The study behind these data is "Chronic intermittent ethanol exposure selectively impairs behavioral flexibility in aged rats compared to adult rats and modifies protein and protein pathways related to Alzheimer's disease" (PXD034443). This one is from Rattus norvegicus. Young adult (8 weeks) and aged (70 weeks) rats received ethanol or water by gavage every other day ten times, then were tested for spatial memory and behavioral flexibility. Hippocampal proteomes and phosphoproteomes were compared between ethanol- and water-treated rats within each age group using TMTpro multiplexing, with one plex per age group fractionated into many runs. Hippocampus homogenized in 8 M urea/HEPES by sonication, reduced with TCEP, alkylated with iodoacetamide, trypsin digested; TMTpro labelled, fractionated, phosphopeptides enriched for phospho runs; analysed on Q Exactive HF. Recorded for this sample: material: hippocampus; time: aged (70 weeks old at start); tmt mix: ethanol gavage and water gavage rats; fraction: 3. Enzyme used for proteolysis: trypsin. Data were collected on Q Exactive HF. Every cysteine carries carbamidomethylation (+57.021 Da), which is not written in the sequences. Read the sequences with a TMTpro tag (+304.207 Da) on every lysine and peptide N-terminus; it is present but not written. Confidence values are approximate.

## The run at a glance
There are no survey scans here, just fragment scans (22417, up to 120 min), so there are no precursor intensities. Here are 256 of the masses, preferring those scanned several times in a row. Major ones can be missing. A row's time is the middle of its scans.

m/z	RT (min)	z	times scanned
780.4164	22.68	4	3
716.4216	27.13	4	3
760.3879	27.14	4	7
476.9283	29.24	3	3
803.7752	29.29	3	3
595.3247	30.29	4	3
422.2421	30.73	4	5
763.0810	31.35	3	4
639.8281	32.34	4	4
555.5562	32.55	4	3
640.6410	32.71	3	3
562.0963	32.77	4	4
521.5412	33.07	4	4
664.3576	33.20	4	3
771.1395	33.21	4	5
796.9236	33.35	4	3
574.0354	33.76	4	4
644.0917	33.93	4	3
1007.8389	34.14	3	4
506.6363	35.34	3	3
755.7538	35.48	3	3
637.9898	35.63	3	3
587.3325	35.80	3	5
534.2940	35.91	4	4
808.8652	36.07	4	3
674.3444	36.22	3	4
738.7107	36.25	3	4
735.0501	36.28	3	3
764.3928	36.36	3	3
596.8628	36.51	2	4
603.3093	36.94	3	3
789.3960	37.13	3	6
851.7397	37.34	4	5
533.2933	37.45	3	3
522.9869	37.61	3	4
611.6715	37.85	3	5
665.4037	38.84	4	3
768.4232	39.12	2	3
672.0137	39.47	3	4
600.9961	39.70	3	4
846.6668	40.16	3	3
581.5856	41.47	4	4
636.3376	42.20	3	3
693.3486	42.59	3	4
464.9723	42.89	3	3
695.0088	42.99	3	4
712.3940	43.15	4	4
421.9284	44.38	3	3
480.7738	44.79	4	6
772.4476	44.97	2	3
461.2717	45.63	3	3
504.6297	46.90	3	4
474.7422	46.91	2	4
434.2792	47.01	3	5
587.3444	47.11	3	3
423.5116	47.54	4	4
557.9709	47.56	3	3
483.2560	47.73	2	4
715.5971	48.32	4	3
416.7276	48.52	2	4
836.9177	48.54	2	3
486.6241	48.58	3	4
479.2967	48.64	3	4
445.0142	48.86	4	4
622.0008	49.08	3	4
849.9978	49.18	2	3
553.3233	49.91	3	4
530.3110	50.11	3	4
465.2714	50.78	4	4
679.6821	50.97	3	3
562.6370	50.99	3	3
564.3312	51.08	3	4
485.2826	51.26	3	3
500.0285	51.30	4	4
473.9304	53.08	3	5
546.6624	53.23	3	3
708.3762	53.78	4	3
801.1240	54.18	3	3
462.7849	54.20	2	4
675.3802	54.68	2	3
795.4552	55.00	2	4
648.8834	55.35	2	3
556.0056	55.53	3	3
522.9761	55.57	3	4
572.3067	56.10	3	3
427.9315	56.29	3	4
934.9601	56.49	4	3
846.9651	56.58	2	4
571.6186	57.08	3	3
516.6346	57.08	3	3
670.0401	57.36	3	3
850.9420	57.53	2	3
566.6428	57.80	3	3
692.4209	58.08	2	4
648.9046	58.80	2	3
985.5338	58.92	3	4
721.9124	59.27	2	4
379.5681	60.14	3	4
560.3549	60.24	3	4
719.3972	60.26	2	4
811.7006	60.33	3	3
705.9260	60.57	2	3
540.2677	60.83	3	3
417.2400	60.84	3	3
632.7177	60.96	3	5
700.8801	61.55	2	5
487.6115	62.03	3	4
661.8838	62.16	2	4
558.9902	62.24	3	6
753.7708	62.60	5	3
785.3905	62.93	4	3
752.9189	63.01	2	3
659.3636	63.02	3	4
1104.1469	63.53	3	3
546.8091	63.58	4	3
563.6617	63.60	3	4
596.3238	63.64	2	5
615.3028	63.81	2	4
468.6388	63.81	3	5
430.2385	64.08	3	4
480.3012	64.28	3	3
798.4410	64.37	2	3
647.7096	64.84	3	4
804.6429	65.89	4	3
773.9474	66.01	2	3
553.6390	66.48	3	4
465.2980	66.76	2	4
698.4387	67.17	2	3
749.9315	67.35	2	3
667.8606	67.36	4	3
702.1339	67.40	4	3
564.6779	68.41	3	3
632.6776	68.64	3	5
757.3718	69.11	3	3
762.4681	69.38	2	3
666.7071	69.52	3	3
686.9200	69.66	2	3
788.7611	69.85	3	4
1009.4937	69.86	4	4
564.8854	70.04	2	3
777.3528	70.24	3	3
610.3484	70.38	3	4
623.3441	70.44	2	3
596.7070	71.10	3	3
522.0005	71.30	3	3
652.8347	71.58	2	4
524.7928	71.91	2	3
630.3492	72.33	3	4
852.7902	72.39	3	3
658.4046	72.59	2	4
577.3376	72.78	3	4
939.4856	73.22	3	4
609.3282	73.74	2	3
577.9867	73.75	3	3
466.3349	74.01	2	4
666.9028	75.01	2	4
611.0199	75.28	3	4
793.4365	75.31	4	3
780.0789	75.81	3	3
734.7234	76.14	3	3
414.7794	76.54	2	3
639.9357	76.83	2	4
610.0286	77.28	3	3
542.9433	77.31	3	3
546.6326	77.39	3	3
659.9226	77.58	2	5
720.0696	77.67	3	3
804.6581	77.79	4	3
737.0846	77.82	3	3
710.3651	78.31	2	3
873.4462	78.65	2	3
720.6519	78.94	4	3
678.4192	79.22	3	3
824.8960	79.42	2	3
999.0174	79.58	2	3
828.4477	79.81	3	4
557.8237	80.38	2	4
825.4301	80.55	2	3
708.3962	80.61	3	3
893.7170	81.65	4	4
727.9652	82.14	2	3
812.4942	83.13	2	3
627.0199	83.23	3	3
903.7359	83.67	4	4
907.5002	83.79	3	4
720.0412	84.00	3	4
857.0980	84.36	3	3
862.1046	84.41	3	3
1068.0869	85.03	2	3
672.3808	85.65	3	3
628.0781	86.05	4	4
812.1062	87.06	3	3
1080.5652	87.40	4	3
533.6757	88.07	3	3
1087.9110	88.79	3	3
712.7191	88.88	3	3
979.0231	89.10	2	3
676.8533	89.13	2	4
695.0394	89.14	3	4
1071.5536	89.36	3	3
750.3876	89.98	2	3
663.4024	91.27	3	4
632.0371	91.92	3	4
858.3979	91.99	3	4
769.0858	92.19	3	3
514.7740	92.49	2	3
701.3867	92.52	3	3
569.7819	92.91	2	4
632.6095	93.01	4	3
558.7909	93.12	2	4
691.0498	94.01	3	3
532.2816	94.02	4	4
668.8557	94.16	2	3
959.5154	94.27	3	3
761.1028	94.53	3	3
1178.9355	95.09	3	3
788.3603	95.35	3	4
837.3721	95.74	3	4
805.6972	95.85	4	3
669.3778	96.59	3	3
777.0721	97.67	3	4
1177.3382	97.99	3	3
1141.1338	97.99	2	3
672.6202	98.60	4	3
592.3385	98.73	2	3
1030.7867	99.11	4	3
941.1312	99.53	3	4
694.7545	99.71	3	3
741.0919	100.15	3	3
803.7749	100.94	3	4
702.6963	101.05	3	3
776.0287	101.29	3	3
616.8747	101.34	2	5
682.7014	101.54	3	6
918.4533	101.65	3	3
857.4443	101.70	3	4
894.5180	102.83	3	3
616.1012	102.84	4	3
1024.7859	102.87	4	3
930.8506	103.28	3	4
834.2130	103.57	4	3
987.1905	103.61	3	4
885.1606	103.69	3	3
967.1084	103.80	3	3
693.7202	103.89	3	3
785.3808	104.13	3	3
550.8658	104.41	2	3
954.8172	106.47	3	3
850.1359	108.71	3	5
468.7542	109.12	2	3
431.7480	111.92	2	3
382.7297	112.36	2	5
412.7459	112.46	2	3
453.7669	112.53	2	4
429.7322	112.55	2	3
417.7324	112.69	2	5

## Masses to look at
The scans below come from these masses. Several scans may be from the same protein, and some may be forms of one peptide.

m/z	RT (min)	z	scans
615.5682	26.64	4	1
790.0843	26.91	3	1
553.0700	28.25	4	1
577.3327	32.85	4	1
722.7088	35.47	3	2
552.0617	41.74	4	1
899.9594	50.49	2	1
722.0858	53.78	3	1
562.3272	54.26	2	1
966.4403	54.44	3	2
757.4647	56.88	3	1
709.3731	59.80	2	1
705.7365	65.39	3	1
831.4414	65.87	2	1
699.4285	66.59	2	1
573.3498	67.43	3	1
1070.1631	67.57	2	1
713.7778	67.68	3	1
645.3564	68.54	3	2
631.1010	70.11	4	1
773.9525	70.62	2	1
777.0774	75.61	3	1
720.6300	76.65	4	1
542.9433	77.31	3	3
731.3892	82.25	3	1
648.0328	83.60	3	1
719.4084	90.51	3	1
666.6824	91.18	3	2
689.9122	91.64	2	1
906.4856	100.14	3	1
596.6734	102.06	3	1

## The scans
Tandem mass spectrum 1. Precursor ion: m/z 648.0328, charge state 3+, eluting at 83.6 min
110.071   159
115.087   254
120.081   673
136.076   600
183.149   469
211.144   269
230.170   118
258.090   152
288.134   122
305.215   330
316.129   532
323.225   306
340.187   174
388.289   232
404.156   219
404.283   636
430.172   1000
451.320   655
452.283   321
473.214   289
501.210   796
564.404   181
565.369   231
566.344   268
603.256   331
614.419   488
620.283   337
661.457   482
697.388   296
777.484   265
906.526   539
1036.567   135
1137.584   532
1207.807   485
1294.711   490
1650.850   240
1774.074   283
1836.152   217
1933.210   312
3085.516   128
Match: VPIYEPLEMDK - 99%
Matched peaks: 451.320: y1 | 566.344: y2 | 697.388: y3 | 1036.567: y6 | 404.283: b1 | 614.419: b3 | 777.484: b4 | 906.526: b5 | 340.187: int EPL | 136.076: immonium Y | 305.215: tag ion

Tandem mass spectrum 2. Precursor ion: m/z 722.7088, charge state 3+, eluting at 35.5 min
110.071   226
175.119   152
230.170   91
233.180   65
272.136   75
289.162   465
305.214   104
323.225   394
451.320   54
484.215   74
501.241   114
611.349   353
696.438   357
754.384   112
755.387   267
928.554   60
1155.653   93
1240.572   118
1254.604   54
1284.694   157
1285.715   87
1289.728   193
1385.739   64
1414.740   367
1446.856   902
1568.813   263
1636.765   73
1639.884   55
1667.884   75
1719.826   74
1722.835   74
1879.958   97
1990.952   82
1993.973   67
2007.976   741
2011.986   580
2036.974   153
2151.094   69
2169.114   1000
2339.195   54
Match: ARPEVAPEEEPGVPDNR - 90%
Matched peaks: 175.119: y1 | 289.162: y2 | 501.241: y4 | 754.384: y7 | 928.554: b6 | 272.136: y2-NH3 | 484.215: y4-NH3 | 305.214: tag ion

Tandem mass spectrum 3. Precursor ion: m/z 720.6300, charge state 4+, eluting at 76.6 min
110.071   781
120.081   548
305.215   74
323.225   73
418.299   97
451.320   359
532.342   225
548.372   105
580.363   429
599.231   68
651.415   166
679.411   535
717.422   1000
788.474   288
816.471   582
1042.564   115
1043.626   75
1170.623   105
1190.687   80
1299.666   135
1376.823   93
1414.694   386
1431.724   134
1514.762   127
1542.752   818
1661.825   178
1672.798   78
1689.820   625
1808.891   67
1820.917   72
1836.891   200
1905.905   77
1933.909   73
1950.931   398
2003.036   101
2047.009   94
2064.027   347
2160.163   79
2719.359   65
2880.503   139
Match: LNFHPEQEDQFFNLVHEK - 99%
Matched peaks: 451.320: y1 | 580.363: y2 | 717.422: y3 | 1043.626: y6 | 1190.687: y7 | 418.299: b1 | 532.342: b2 | 679.411: b3 | 816.471: b4 | 1042.564: b6 | 1170.623: b7 | 1299.666: b8 | 1414.694: b9 | 1542.752: b10 | 1689.820: b11 | 1836.891: b12 | 1950.931: b13 | 2064.027: b14 | 1820.917: y12-NH3 | 1672.798: b11-NH3 | 1933.909: b13-NH3 | 651.415: a3 | 788.474: a4 | 1514.762: a10 | 1661.825: a11 | 1808.891: a12 | 599.231: int PEQED | 110.071: immonium H | 120.081: immonium F | 305.215: tag ion

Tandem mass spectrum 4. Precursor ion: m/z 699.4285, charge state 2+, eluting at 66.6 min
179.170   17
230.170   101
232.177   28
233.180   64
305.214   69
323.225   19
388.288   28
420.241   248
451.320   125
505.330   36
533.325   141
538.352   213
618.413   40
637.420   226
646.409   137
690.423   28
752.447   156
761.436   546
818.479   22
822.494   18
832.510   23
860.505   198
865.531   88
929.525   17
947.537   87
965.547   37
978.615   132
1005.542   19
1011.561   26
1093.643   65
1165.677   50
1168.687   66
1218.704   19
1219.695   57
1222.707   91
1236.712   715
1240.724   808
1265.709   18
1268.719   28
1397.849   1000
Match: DLLDVSK - 99%
Matched peaks: 451.320: y1 | 538.352: y2 | 637.420: y3 | 752.447: y4 | 865.531: y5 | 978.615: y6 | 420.241: b1 | 533.325: b2 | 646.409: b3 | 761.436: b4 | 860.505: b5 | 947.537: b6 | 929.525: b6-H2O | 505.330: a2 | 618.413: a3 | 832.510: a5 | 690.423: parent-H2O++ | 1397.849: parent | 305.214: tag ion

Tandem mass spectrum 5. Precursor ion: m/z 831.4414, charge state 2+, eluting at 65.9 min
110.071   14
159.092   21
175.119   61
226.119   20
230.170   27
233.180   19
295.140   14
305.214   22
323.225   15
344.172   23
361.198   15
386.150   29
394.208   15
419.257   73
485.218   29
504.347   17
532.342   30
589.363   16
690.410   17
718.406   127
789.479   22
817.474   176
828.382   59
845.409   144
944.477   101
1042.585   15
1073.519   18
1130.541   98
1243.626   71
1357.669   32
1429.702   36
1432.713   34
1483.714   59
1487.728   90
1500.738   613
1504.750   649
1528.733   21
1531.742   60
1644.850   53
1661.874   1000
Match: NLGEVPQCVWR - 99%
Matched peaks: 175.119: y1 | 361.198: y2 | 845.409: y6 | 944.477: y7 | 1073.519: y8 | 1130.541: y9 | 1243.626: y10 | 419.257: b1 | 532.342: b2 | 589.363: b3 | 718.406: b4 | 817.474: b5 | 1042.585: b7 | 344.172: y2-NH3 | 828.382: y6-NH3 | 504.347: a2 | 690.410: a4 | 789.479: a5 | 1661.874: parent | 386.150: int PQC | 485.218: int VPQC | 159.092: immonium W | 305.214: tag ion

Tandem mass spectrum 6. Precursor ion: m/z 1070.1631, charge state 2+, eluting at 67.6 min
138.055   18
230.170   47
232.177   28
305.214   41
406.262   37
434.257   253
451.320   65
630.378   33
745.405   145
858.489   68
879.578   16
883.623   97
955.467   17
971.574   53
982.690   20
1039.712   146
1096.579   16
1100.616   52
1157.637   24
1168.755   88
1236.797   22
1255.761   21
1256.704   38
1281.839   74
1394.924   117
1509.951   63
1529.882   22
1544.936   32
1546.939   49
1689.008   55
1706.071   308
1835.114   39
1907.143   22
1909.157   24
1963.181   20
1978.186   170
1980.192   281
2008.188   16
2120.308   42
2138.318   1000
Match: EPVDIIEGVKK - 99%
Matched peaks: 451.320: y1 | 883.623: y2 | 982.690: y3 | 1039.712: y4 | 1168.755: y5 | 1281.839: y6 | 1394.924: y7 | 1509.951: y8 | 1706.071: y10 | 434.257: b1 | 630.378: b3 | 745.405: b4 | 858.489: b5 | 971.574: b6 | 1100.616: b7 | 1157.637: b8 | 1256.704: b9 | 1689.008: b10 | 406.262: a1 | 305.214: tag ion

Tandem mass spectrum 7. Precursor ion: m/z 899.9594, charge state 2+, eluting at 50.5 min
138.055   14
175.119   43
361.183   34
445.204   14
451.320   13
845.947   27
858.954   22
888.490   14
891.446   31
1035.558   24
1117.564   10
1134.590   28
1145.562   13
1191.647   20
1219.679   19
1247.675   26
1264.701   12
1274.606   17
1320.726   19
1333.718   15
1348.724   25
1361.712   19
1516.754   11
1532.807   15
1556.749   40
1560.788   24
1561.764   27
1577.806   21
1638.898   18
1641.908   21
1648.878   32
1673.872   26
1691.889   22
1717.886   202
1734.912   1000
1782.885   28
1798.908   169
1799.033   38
Match: REYYFAITM[+15.9949]ER - 90%
Matched peaks: 175.119: y1 | 1134.590: b6 | 1247.675: b7 | 1348.724: b8 | 1145.562: y9-CH4SO | 1274.606: y10-CH4SO | 1117.564: b6-NH3 | 1219.679: a7 | 1320.726: a8 | 891.446: parent-NH3++ | 1798.908: parent

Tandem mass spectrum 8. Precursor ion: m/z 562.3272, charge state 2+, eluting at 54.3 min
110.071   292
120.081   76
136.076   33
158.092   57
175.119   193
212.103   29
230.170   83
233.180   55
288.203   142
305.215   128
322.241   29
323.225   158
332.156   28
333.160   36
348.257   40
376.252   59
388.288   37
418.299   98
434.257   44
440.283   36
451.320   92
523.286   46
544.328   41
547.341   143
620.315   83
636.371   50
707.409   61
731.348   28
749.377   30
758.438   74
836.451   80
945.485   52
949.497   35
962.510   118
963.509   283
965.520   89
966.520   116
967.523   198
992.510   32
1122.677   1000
Match: SMIAELR - 90%
Matched peaks: 175.119: y1 | 288.203: y2 | 523.286: b2 | 636.371: b3 | 707.409: b4 | 836.451: b5 | 158.092: y1-NH3 | 305.215: tag ion

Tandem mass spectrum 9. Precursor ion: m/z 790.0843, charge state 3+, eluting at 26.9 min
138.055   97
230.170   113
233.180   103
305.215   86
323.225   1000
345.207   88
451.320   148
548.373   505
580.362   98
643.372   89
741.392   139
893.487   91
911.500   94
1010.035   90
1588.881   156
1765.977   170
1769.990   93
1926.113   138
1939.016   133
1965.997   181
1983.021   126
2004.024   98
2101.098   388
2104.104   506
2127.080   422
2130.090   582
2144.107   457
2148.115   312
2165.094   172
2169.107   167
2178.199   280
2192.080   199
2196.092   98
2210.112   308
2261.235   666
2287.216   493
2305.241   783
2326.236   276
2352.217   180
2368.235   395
Match: no peptide assigned

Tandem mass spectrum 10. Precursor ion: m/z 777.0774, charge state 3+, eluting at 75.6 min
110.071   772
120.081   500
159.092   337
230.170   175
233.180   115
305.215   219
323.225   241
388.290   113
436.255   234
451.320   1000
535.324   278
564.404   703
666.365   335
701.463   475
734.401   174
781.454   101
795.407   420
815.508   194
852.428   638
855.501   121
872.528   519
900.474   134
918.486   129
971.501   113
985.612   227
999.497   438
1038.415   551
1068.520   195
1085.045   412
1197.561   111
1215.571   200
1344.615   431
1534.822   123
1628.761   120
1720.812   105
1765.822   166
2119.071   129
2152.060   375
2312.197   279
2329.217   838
Match: MVMEGFSEEIGNHLK - 99%
Matched peaks: 451.320: y1 | 564.404: y2 | 701.463: y3 | 815.508: y4 | 872.528: y5 | 985.612: y6 | 1534.822: y11 | 436.255: b1 | 535.324: b2 | 666.365: b3 | 795.407: b4 | 852.428: b5 | 999.497: b6 | 1215.571: b8 | 1344.615: b9 | 1628.761: b12 | 1765.822: b13 | 855.501: y5-NH3 | 1068.520: b7-H2O | 1197.561: b8-H2O | 971.501: a6 | 2329.217: parent | 110.071: immonium H | 120.081: immonium F | 305.215: tag ion

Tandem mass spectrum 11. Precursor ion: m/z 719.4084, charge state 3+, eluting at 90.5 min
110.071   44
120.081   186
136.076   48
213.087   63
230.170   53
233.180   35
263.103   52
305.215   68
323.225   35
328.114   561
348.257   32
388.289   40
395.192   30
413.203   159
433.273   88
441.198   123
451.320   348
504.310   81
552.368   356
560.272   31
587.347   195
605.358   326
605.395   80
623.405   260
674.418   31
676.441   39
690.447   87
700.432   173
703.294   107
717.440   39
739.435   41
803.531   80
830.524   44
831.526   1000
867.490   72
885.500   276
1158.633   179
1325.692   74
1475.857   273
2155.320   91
Match: QATLIPDDIFDATK - 99%
Matched peaks: 451.320: y1 | 552.368: y2 | 623.405: y3 | 885.500: y5 | 1325.692: y9 | 433.273: b1 | 504.310: b2 | 605.358: b3 | 831.526: b5 | 1158.633: b8 | 605.395: y3-H2O | 867.490: y5-H2O | 587.347: b3-H2O | 700.432: b4-H2O | 803.531: a5 | 213.087: int PD | 263.103: int FD | 328.114: int PDD | 441.198: int IPDD | 703.294: int PDDIFD | 120.081: immonium F | 305.215: tag ion

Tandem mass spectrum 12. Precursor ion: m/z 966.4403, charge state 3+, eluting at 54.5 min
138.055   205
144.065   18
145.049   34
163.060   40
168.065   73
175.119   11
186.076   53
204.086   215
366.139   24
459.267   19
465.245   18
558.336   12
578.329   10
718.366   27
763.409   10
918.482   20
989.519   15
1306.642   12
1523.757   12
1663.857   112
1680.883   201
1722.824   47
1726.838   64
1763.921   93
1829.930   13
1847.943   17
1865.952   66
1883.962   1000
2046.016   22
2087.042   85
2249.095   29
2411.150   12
Match: CLN[+1216.4229]ASLCVGGVAR - 90%
Matched peaks: 175.119: y1 | 459.267: y5 | 558.336: y6 | 718.366: y7 | 918.482: y9 | 989.519: y10 | 465.245: b1 | 578.329: b2 | 763.409: b4 | 138.055: ox HexNAc fragment | 144.065: ox HexNAc fragment | 168.065: ox HexNAc-2H2O | 186.076: ox HexNAc-H2O | 204.086: ox HexNAc | 366.139: ox HexHexNAc | 1680.883: Y0 | 1883.962: Y1 | 2087.042: Y2 | 2249.095: Y3 | 2411.150: Y4

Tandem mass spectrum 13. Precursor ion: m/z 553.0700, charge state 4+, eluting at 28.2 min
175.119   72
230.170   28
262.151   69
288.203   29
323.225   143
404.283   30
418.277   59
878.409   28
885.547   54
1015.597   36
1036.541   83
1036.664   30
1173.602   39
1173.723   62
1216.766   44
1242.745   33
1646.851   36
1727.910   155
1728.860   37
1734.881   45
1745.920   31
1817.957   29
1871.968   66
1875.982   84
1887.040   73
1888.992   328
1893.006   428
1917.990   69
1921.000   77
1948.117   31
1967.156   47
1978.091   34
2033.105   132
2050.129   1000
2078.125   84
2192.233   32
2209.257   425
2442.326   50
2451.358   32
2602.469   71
Match: VRPLEKQDPFESR - 55% or anything else - 45%
Matched peaks: 175.119: y1 | 262.151: y2 | 878.409: y7 | 404.283: b1 | 1948.117: b11 | 2209.257: parent

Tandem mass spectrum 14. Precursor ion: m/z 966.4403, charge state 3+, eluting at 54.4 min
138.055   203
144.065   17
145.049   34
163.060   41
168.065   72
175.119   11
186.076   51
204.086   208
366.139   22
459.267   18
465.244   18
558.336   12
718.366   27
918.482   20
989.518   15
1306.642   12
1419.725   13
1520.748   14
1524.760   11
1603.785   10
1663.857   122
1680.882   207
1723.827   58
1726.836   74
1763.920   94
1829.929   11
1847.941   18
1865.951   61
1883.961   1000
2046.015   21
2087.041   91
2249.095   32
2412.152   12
Match: CLN[+1216.4229]ASLCVGGVAR - 90%
Matched peaks: 175.119: y1 | 459.267: y5 | 558.336: y6 | 718.366: y7 | 918.482: y9 | 989.518: y10 | 465.244: b1 | 138.055: ox HexNAc fragment | 144.065: ox HexNAc fragment | 168.065: ox HexNAc-2H2O | 186.076: ox HexNAc-H2O | 204.086: ox HexNAc | 366.139: ox HexHexNAc | 1680.882: Y0 | 1883.961: Y1 | 2087.041: Y2 | 2249.095: Y3

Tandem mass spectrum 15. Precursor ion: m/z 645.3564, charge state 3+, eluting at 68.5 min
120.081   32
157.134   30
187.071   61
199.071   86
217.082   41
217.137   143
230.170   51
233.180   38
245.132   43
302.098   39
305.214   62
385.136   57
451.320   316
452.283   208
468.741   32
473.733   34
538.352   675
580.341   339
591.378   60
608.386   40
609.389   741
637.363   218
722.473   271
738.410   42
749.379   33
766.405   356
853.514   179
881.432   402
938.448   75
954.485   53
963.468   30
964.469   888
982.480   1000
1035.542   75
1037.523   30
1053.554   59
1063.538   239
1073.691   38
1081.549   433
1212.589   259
Match: FQGEDTVMIASK - 99%
Matched peaks: 451.320: y1 | 538.352: y2 | 609.389: y3 | 722.473: y4 | 853.514: y5 | 452.283: b1 | 580.341: b2 | 637.363: b3 | 766.405: b4 | 881.432: b5 | 982.480: b6 | 1081.549: b7 | 1212.589: b8 | 591.378: y3-H2O | 749.379: b4-NH3 | 964.469: b6-H2O | 1063.538: b7-H2O | 738.410: a4 | 954.485: a6 | 1053.554: a7 | 187.071: int GE | 199.071: int DT-H2O | 217.082: int DT | 217.137: int MI-CO | 245.132: int MI | 302.098: int GED | 120.081: immonium F | 305.214: tag ion

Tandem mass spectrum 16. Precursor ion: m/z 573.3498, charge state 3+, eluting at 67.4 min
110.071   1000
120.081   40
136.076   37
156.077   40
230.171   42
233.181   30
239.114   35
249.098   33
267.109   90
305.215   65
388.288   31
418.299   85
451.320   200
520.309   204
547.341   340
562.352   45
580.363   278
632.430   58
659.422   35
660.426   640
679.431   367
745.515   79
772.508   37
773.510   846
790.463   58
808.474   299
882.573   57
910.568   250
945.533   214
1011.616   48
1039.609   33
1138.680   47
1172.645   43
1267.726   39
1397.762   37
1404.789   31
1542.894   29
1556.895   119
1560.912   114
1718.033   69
Match: LELLHEVEK - 99%
Matched peaks: 451.320: y1 | 580.363: y2 | 679.431: y3 | 808.474: y4 | 945.533: y5 | 418.299: b1 | 547.341: b2 | 660.426: b3 | 773.510: b4 | 910.568: b5 | 1039.609: b6 | 520.309: b6++ | 1138.680: b7 | 1267.726: b8 | 562.352: y2-H2O | 790.463: y4-H2O | 632.430: a3 | 745.515: a4 | 882.573: a5 | 1011.616: a6 | 1718.033: parent | 239.114: int HE-CO | 249.098: int HE-H2O | 267.109: int HE | 110.071: immonium H | 305.215: tag ion

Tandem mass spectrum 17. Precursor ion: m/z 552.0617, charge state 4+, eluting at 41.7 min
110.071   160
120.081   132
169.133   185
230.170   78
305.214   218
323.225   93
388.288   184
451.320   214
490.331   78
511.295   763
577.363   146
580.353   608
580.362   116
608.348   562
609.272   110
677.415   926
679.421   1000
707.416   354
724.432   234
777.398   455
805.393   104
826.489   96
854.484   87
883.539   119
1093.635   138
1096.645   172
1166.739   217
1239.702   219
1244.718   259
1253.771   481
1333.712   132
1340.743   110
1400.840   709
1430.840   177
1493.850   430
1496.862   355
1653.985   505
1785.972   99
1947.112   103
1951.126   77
Match: unassigned

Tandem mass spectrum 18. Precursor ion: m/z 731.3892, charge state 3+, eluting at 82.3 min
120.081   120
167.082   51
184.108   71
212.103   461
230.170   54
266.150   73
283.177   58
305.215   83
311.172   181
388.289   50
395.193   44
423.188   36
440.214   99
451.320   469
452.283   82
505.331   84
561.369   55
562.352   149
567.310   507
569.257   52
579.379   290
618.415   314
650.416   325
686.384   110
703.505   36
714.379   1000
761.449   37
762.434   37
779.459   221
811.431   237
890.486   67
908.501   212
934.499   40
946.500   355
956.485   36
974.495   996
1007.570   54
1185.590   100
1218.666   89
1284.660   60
Match: FDFPYPNVEEAQK - 99%
Matched peaks: 451.320: y1 | 579.379: y2 | 650.416: y3 | 779.459: y4 | 908.501: y5 | 1007.570: y6 | 1218.666: y8 | 452.283: b1 | 567.310: b2 | 714.379: b3 | 811.431: b4 | 974.495: b5 | 1185.590: b7 | 1284.660: b8 | 561.369: y2-H2O | 562.352: y2-NH3 | 761.449: y4-H2O | 762.434: y4-NH3 | 890.486: y5-H2O | 956.485: b5-H2O | 686.384: a3 | 946.500: a5 | 184.108: int PN-CO | 212.103: int PN | 311.172: int PNV | 440.214: int PNVE | 569.257: int PNVEE | 120.081: immonium F | 305.215: tag ion

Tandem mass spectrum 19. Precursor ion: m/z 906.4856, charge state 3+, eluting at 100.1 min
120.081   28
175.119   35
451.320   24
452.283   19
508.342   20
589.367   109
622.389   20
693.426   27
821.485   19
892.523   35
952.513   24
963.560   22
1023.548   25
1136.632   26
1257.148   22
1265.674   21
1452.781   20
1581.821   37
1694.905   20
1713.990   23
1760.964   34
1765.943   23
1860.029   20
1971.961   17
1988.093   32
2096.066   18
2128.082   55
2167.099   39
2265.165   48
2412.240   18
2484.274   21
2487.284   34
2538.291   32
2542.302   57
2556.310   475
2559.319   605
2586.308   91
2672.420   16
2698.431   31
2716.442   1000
Match: FVAAQAAVAPAEELAFTDSLITR with a sodium ion in place of a proton (+21.982 Da); the site is not settled - 90%
Matched peaks: 175.119: y1 | 589.367: y5 | 952.513: y8 | 1023.548: y9 | 1136.632: y10 | 1265.674: y11 | 2096.066: y20 | 2167.099: y21 | 452.283: b1 | 622.389: b3 | 693.426: b4 | 821.485: b5 | 892.523: b6 | 963.560: b7 | 1452.781: b12 | 1581.821: b13 | 1694.905: b14 | 1765.943: b15 | 120.081: immonium F

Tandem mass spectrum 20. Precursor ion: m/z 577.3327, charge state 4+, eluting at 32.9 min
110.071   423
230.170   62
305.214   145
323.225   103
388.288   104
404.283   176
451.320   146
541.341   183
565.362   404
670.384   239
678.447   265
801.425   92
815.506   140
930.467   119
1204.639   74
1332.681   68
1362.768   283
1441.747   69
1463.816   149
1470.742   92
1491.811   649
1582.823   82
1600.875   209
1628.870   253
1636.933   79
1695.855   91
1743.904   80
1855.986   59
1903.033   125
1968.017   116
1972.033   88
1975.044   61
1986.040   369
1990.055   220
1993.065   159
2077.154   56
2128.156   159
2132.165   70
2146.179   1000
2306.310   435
Match: VHEMEKEHLNK - 99%
Matched peaks: 451.320: y1 | 565.362: y2 | 678.447: y3 | 815.506: y4 | 1636.933: y8 | 1903.033: y10 | 404.283: b1 | 541.341: b2 | 670.384: b3 | 801.425: b4 | 930.467: b5 | 1362.768: b6 | 1491.811: b7 | 1628.870: b8 | 1855.986: b10 | 1463.816: a7 | 1600.875: a8 | 2306.310: parent | 110.071: immonium H | 305.214: tag ion

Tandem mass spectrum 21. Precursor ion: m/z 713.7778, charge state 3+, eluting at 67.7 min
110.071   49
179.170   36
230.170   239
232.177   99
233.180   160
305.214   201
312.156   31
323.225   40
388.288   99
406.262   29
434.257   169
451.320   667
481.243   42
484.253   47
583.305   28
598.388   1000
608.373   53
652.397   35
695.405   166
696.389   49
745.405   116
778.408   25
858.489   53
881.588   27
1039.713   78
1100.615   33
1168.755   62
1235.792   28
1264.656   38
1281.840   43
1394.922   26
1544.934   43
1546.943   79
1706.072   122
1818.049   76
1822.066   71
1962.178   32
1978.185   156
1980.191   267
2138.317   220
The same neutral mass as scan 6, at another charge and at about the same time. The peaks in common include that scan's b5, b7, y1, y4, y5, y6, y7 and y10.
Match: EPVDIIEGVKK - 99%
Matched peaks: 451.320: y1 | 1039.713: y4 | 1168.755: y5 | 1281.840: y6 | 1394.922: y7 | 1706.072: y10 | 434.257: b1 | 745.405: b4 | 858.489: b5 | 1100.615: b7 | 406.262: a1 | 312.156: int PVD | 305.214: tag ion

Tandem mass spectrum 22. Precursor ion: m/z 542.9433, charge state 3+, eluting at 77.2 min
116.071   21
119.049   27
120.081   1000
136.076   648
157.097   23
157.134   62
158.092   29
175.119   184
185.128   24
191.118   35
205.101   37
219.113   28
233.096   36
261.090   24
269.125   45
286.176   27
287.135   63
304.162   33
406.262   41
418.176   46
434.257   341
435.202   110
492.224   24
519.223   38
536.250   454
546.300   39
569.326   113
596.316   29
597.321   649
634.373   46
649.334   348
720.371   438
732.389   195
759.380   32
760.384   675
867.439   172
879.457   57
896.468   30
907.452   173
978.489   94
Match: EYYFAITMER - 99%
Matched peaks: 175.119: y1 | 304.162: y2 | 435.202: y3 | 536.250: y4 | 649.334: y5 | 720.371: y6 | 867.439: y7 | 434.257: b1 | 597.321: b2 | 760.384: b3 | 907.452: b4 | 978.489: b5 | 158.092: y1-NH3 | 287.135: y2-NH3 | 418.176: y3-NH3 | 519.223: y4-NH3 | 406.262: a1 | 569.326: a2 | 732.389: a3 | 879.457: a4 | 157.134: int AI-CO | 185.128: int AI | 191.118: int FA-CO | 205.101: int TM-CO | 219.113: int FA | 233.096: int TM | 261.090: int ME | 286.176: int AIT | 120.081: immonium F | 136.076: immonium Y

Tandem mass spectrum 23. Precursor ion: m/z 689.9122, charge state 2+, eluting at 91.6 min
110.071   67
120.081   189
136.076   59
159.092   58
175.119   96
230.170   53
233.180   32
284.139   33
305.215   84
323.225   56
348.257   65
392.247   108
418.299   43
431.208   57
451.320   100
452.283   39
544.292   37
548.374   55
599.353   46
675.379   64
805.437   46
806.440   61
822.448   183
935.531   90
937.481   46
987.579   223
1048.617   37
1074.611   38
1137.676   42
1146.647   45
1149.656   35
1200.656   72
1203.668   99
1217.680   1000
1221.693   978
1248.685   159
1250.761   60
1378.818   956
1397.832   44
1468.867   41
Match: SPWFILVGR - 99%
Matched peaks: 175.119: y1 | 987.579: y8 | 392.247: b1 | 675.379: b3 | 822.448: b4 | 935.531: b5 | 1048.617: b6 | 1378.818: parent | 120.081: immonium F | 159.092: immonium W | 305.215: tag ion

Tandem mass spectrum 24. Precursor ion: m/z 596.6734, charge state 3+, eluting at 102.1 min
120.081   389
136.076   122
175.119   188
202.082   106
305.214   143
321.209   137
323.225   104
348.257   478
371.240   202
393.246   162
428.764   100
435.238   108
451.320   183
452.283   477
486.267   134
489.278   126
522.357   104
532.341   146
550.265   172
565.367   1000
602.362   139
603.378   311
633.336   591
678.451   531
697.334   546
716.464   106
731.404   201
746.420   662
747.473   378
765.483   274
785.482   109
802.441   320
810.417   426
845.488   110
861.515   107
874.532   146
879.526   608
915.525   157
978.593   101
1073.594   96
Match: FLLSNVLFDM[+15.9949]LR - 99%
Matched peaks: 175.119: y1 | 435.238: y3 | 550.265: y4 | 697.334: y5 | 810.417: y6 | 452.283: b1 | 565.367: b2 | 678.451: b3 | 765.483: b4 | 879.526: b5 | 978.593: b6 | 371.240: y3-CH4SO | 486.267: y4-CH4SO | 633.336: y5-CH4SO | 746.420: y6-CH4SO | 845.488: y7-CH4SO | 747.473: b4-H2O | 861.515: b5-H2O | 202.082: int SN | 120.081: immonium F | 305.214: tag ion

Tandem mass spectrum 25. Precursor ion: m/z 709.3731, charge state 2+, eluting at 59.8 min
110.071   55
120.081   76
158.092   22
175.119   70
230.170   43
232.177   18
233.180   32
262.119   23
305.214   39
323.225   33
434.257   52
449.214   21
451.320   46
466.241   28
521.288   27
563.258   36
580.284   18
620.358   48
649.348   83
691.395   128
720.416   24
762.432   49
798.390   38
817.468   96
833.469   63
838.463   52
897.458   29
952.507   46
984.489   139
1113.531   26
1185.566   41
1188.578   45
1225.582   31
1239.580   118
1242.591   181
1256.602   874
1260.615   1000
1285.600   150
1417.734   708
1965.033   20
Match: ESVAFNFGSR - 99%
Matched peaks: 175.119: y1 | 466.241: y4 | 580.284: y5 | 798.390: y7 | 897.458: y8 | 984.489: y9 | 434.257: b1 | 521.288: b2 | 620.358: b3 | 691.395: b4 | 838.463: b5 | 952.507: b6 | 158.092: y1-NH3 | 449.214: y4-NH3 | 563.258: y5-NH3 | 1417.734: parent | 120.081: immonium F | 305.214: tag ion

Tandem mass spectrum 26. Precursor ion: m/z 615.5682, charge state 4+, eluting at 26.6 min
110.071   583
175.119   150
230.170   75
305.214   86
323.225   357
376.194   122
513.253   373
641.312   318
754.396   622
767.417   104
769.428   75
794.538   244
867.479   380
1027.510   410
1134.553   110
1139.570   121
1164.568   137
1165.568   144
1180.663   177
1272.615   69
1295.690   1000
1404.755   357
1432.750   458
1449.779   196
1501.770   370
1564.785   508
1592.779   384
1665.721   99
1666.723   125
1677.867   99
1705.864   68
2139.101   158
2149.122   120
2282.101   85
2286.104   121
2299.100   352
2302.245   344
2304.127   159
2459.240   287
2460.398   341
Match: GKPCEDHCILQHSNR - 99%
Matched peaks: 175.119: y1 | 376.194: y3 | 513.253: y4 | 641.312: y5 | 754.396: y6 | 867.479: y7 | 1027.510: y8 | 1164.568: y9 | 1665.721: y13 | 794.538: b2 | 1180.663: b5 | 1295.690: b6 | 1432.750: b7 | 1592.779: b8 | 1705.864: b9 | 1134.553: b14-NH3++ | 1404.755: a7 | 1564.785: a8 | 1677.867: a9 | 2459.240: parent | 110.071: immonium H | 305.214: tag ion | 1165.568: y9 13C | 1666.723: y13 13C

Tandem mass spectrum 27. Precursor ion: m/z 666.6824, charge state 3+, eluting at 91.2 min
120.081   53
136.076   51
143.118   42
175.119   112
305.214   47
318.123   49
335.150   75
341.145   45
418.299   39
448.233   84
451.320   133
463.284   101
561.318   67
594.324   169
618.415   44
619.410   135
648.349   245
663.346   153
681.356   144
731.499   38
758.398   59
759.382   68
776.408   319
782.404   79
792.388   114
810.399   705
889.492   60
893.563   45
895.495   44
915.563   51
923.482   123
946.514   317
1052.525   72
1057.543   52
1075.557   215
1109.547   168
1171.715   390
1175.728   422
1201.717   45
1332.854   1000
Match: SAMSEIEGIQSLICR - 99%
Matched peaks: 175.119: y1 | 335.150: y2 | 448.233: y3 | 561.318: y4 | 648.349: y5 | 776.408: y6 | 889.492: y7 | 946.514: y8 | 1075.557: y9 | 463.284: b2 | 594.324: b3 | 681.356: b4 | 810.399: b5 | 923.482: b6 | 1052.525: b7 | 1109.547: b8 | 318.123: y2-NH3 | 758.398: y6-H2O | 759.382: y6-NH3 | 1057.543: y9-H2O | 663.346: b4-H2O | 792.388: b5-H2O | 782.404: a5 | 305.214: tag ion

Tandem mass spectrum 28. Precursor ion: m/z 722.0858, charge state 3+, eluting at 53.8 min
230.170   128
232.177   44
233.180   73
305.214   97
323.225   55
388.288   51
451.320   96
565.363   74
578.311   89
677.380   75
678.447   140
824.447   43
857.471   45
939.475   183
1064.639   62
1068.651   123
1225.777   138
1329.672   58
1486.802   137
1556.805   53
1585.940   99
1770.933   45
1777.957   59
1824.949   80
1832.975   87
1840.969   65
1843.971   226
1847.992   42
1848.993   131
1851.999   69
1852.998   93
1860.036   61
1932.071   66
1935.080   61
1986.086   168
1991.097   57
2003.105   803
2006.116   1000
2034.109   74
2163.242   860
Match: SGEVFDKDLNK - 99%
Matched peaks: 451.320: y1 | 565.363: y2 | 678.447: y3 | 1225.777: y5 | 578.311: b3 | 677.380: b4 | 824.447: b5 | 939.475: b6 | 1486.802: b8 | 857.471: b10++ | 305.214: tag ion

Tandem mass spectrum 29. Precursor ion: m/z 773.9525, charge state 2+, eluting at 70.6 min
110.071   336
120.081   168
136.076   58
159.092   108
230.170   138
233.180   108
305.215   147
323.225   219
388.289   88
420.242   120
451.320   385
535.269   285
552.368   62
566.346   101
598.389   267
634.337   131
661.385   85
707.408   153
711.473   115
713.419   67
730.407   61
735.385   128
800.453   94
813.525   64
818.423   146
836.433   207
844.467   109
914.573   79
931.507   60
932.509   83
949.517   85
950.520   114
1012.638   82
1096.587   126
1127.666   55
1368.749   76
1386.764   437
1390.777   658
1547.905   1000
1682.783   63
Match: DDVTTIFK - 99%
Matched peaks: 451.320: y1 | 598.389: y2 | 711.473: y3 | 1012.638: y6 | 1127.666: y7 | 420.242: b1 | 535.269: b2 | 634.337: b3 | 735.385: b4 | 836.433: b5 | 949.517: b6 | 1096.587: b7 | 818.423: b5-H2O | 931.507: b6-H2O | 120.081: immonium F | 305.215: tag ion

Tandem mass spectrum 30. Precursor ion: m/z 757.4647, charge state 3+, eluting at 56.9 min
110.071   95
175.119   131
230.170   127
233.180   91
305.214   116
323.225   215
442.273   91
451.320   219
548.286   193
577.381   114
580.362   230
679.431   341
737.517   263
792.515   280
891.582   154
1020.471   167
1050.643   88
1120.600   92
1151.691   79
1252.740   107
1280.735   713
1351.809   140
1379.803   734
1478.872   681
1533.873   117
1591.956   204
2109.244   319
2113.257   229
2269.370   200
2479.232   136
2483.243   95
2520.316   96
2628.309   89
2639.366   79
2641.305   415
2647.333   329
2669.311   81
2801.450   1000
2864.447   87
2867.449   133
Match: KPSETEVVIVEK - 99%
Matched peaks: 451.320: y1 | 580.362: y2 | 679.431: y3 | 792.515: y4 | 891.582: y5 | 1533.873: y11 | 737.517: b1 | 1050.643: b4 | 1151.691: b5 | 1280.735: b6 | 1379.803: b7 | 1478.872: b8 | 1591.956: b9 | 1252.740: a6 | 1351.809: a7 | 305.214: tag ion

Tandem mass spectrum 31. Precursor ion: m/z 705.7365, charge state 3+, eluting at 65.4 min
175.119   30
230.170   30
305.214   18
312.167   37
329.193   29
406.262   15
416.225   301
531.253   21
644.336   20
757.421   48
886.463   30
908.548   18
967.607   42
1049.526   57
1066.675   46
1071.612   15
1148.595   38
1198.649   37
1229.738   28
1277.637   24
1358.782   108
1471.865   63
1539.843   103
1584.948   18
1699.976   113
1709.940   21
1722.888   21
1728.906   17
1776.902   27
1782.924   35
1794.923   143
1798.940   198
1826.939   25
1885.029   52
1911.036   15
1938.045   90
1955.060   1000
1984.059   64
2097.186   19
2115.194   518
Match: TKEVYELLDSPGR - 99%
Matched peaks: 175.119: y1 | 329.193: y3 | 416.225: y4 | 531.253: y5 | 644.336: y6 | 757.421: y7 | 886.463: y8 | 1049.526: y9 | 1148.595: y10 | 1277.637: y11 | 1709.940: y12 | 406.262: b1 | 967.607: b3 | 1066.675: b4 | 1229.738: b5 | 1358.782: b6 | 1471.865: b7 | 1584.948: b8 | 1699.976: b9 | 312.167: y3-NH3 | 2115.194: parent | 305.214: tag ion

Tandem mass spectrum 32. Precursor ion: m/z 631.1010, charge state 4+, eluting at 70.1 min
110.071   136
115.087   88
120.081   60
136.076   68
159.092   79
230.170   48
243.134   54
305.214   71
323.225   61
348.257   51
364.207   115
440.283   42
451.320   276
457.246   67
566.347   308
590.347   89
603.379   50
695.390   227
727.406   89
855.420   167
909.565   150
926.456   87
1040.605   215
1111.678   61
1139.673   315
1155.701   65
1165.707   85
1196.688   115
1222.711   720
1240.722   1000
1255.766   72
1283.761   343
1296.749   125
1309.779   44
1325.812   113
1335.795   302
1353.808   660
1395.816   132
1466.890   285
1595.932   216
Match: KGDMVTILEACEDK - 99%
Matched peaks: 451.320: y1 | 566.347: y2 | 695.390: y3 | 855.420: y4 | 926.456: y5 | 909.565: b3 | 1040.605: b4 | 1139.673: b5 | 1240.722: b6 | 1353.808: b7 | 1466.890: b8 | 1595.932: b9 | 1222.711: b6-H2O | 1335.795: b7-H2O | 1111.678: a5 | 1325.812: a7 | 243.134: int LE | 305.214: tag ion

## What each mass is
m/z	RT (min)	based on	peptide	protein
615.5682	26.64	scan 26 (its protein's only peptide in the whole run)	GKPCEDHCILQHSNR	Abitram (rests on one peptide)
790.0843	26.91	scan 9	unlabelled	-
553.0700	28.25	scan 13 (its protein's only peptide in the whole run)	VRPLEKQDPFESR (uncertain)	Osbpl11, if the peptide is right (rests on one peptide)
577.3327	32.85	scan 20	VHEMEKEHLNK	Kif5b
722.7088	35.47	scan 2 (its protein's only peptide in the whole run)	ARPEVAPEEEPGVPDNR	Lmtk3 (rests on one peptide)
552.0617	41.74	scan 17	unlabelled	-
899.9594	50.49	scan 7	REYYFAITM[+15.9949]ER	Sucla2
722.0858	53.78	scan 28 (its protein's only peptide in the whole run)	SGEVFDKDLNK	Daam2 (rests on one peptide)
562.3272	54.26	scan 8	SMIAELR	Tsc1
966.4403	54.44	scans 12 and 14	CLN[+1216.4229]ASLCVGGVAR	Nt5e
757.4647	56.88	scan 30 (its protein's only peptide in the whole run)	KPSETEVVIVEK	Clgn (rests on one peptide)
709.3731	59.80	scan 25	ESVAFNFGSR	Rnf123
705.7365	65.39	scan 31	TKEVYELLDSPGR	Paics
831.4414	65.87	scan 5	NLGEVPQCVWR	Lrrc40
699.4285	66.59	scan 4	DLLDVSK	Kif5b (or a close relative)
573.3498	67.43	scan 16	LELLHEVEK	Kif1b
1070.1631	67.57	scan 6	EPVDIIEGVKK	Sucla2
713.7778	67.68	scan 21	EPVDIIEGVKK	Sucla2
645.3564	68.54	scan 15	FQGEDTVMIASK	Kif5b
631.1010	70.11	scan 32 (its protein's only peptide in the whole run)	KGDMVTILEACEDK	Matk (rests on one peptide)
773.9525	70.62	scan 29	DDVTTIFK	Tsc1
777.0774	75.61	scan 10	MVMEGFSEEIGNHLK	Kif1b
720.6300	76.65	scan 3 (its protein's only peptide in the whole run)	LNFHPEQEDQFFNLVHEK	Tbrg4 (rests on one peptide)
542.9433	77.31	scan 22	EYYFAITMER	Sucla2
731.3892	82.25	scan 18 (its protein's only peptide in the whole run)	FDFPYPNVEEAQK	Cc2d1a (rests on one peptide)
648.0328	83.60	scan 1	VPIYEPLEMDK	Nt5e
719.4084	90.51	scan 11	QATLIPDDIFDATK	Lrrc40
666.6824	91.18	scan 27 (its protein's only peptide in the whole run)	SAMSEIEGIQSLICR	Arhgef18 (rests on one peptide)
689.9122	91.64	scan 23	SPWFILVGR	Kif1b
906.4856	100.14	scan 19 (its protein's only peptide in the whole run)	FVAAQAAVAPAEELAFTDSLITR with a sodium ion in place of a proton (+21.982 Da); the site is not settled	Rabggta (rests on one peptide)
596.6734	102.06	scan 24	FLLSNVLFDM[+15.9949]LR	Rnf123

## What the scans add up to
- Scans 1, 12 and 14: 2 peptides of 5'-nucleotidase (Nt5e, P21588). These scans cover residues 53-65 and 483-493 of its 576 residues.
- Scans 4, 15 and 20: 3 peptides of Kinesin-1 heavy chain (Kif5b, Q2PQA9). These scans cover residues 33-44, 144-150 and 680-690 of its 963 residues. 1 of the peptides could also come from a close relative.
- Scans 5 and 11: 2 peptides of Leucine rich repeat containing 40 (Lrrc40, A0A8I6GL58). These scans cover residues 47-57 and 410-423 of its 602 residues.
- Scans 6, 7, 21 and 22: 3 peptides of Succinate--CoA ligase [ADP-forming] subunit beta, mitochondrial (Sucla2, F1LM47). These scans cover residues 150-160 and 191-201 of its 448 residues.
- Scans 8 and 29: 2 peptides of Hamartin (Tsc1, Q9Z136). These scans cover residues 23-30 and 805-811 of its 1163 residues.
- Scans 10, 16 and 23: 3 peptides of Kinesin-like protein KIF1B (Kif1b, O88658). These scans cover residues 967-975, 1098-1112 and 1499-1507 of its 1816 residues.
- Scans 24 and 25: 2 peptides of E3 ubiquitin-protein ligase RNF123 (Rnf123, D3ZXK7). These scans cover residues 241-250 and 418-429 of its 1318 residues.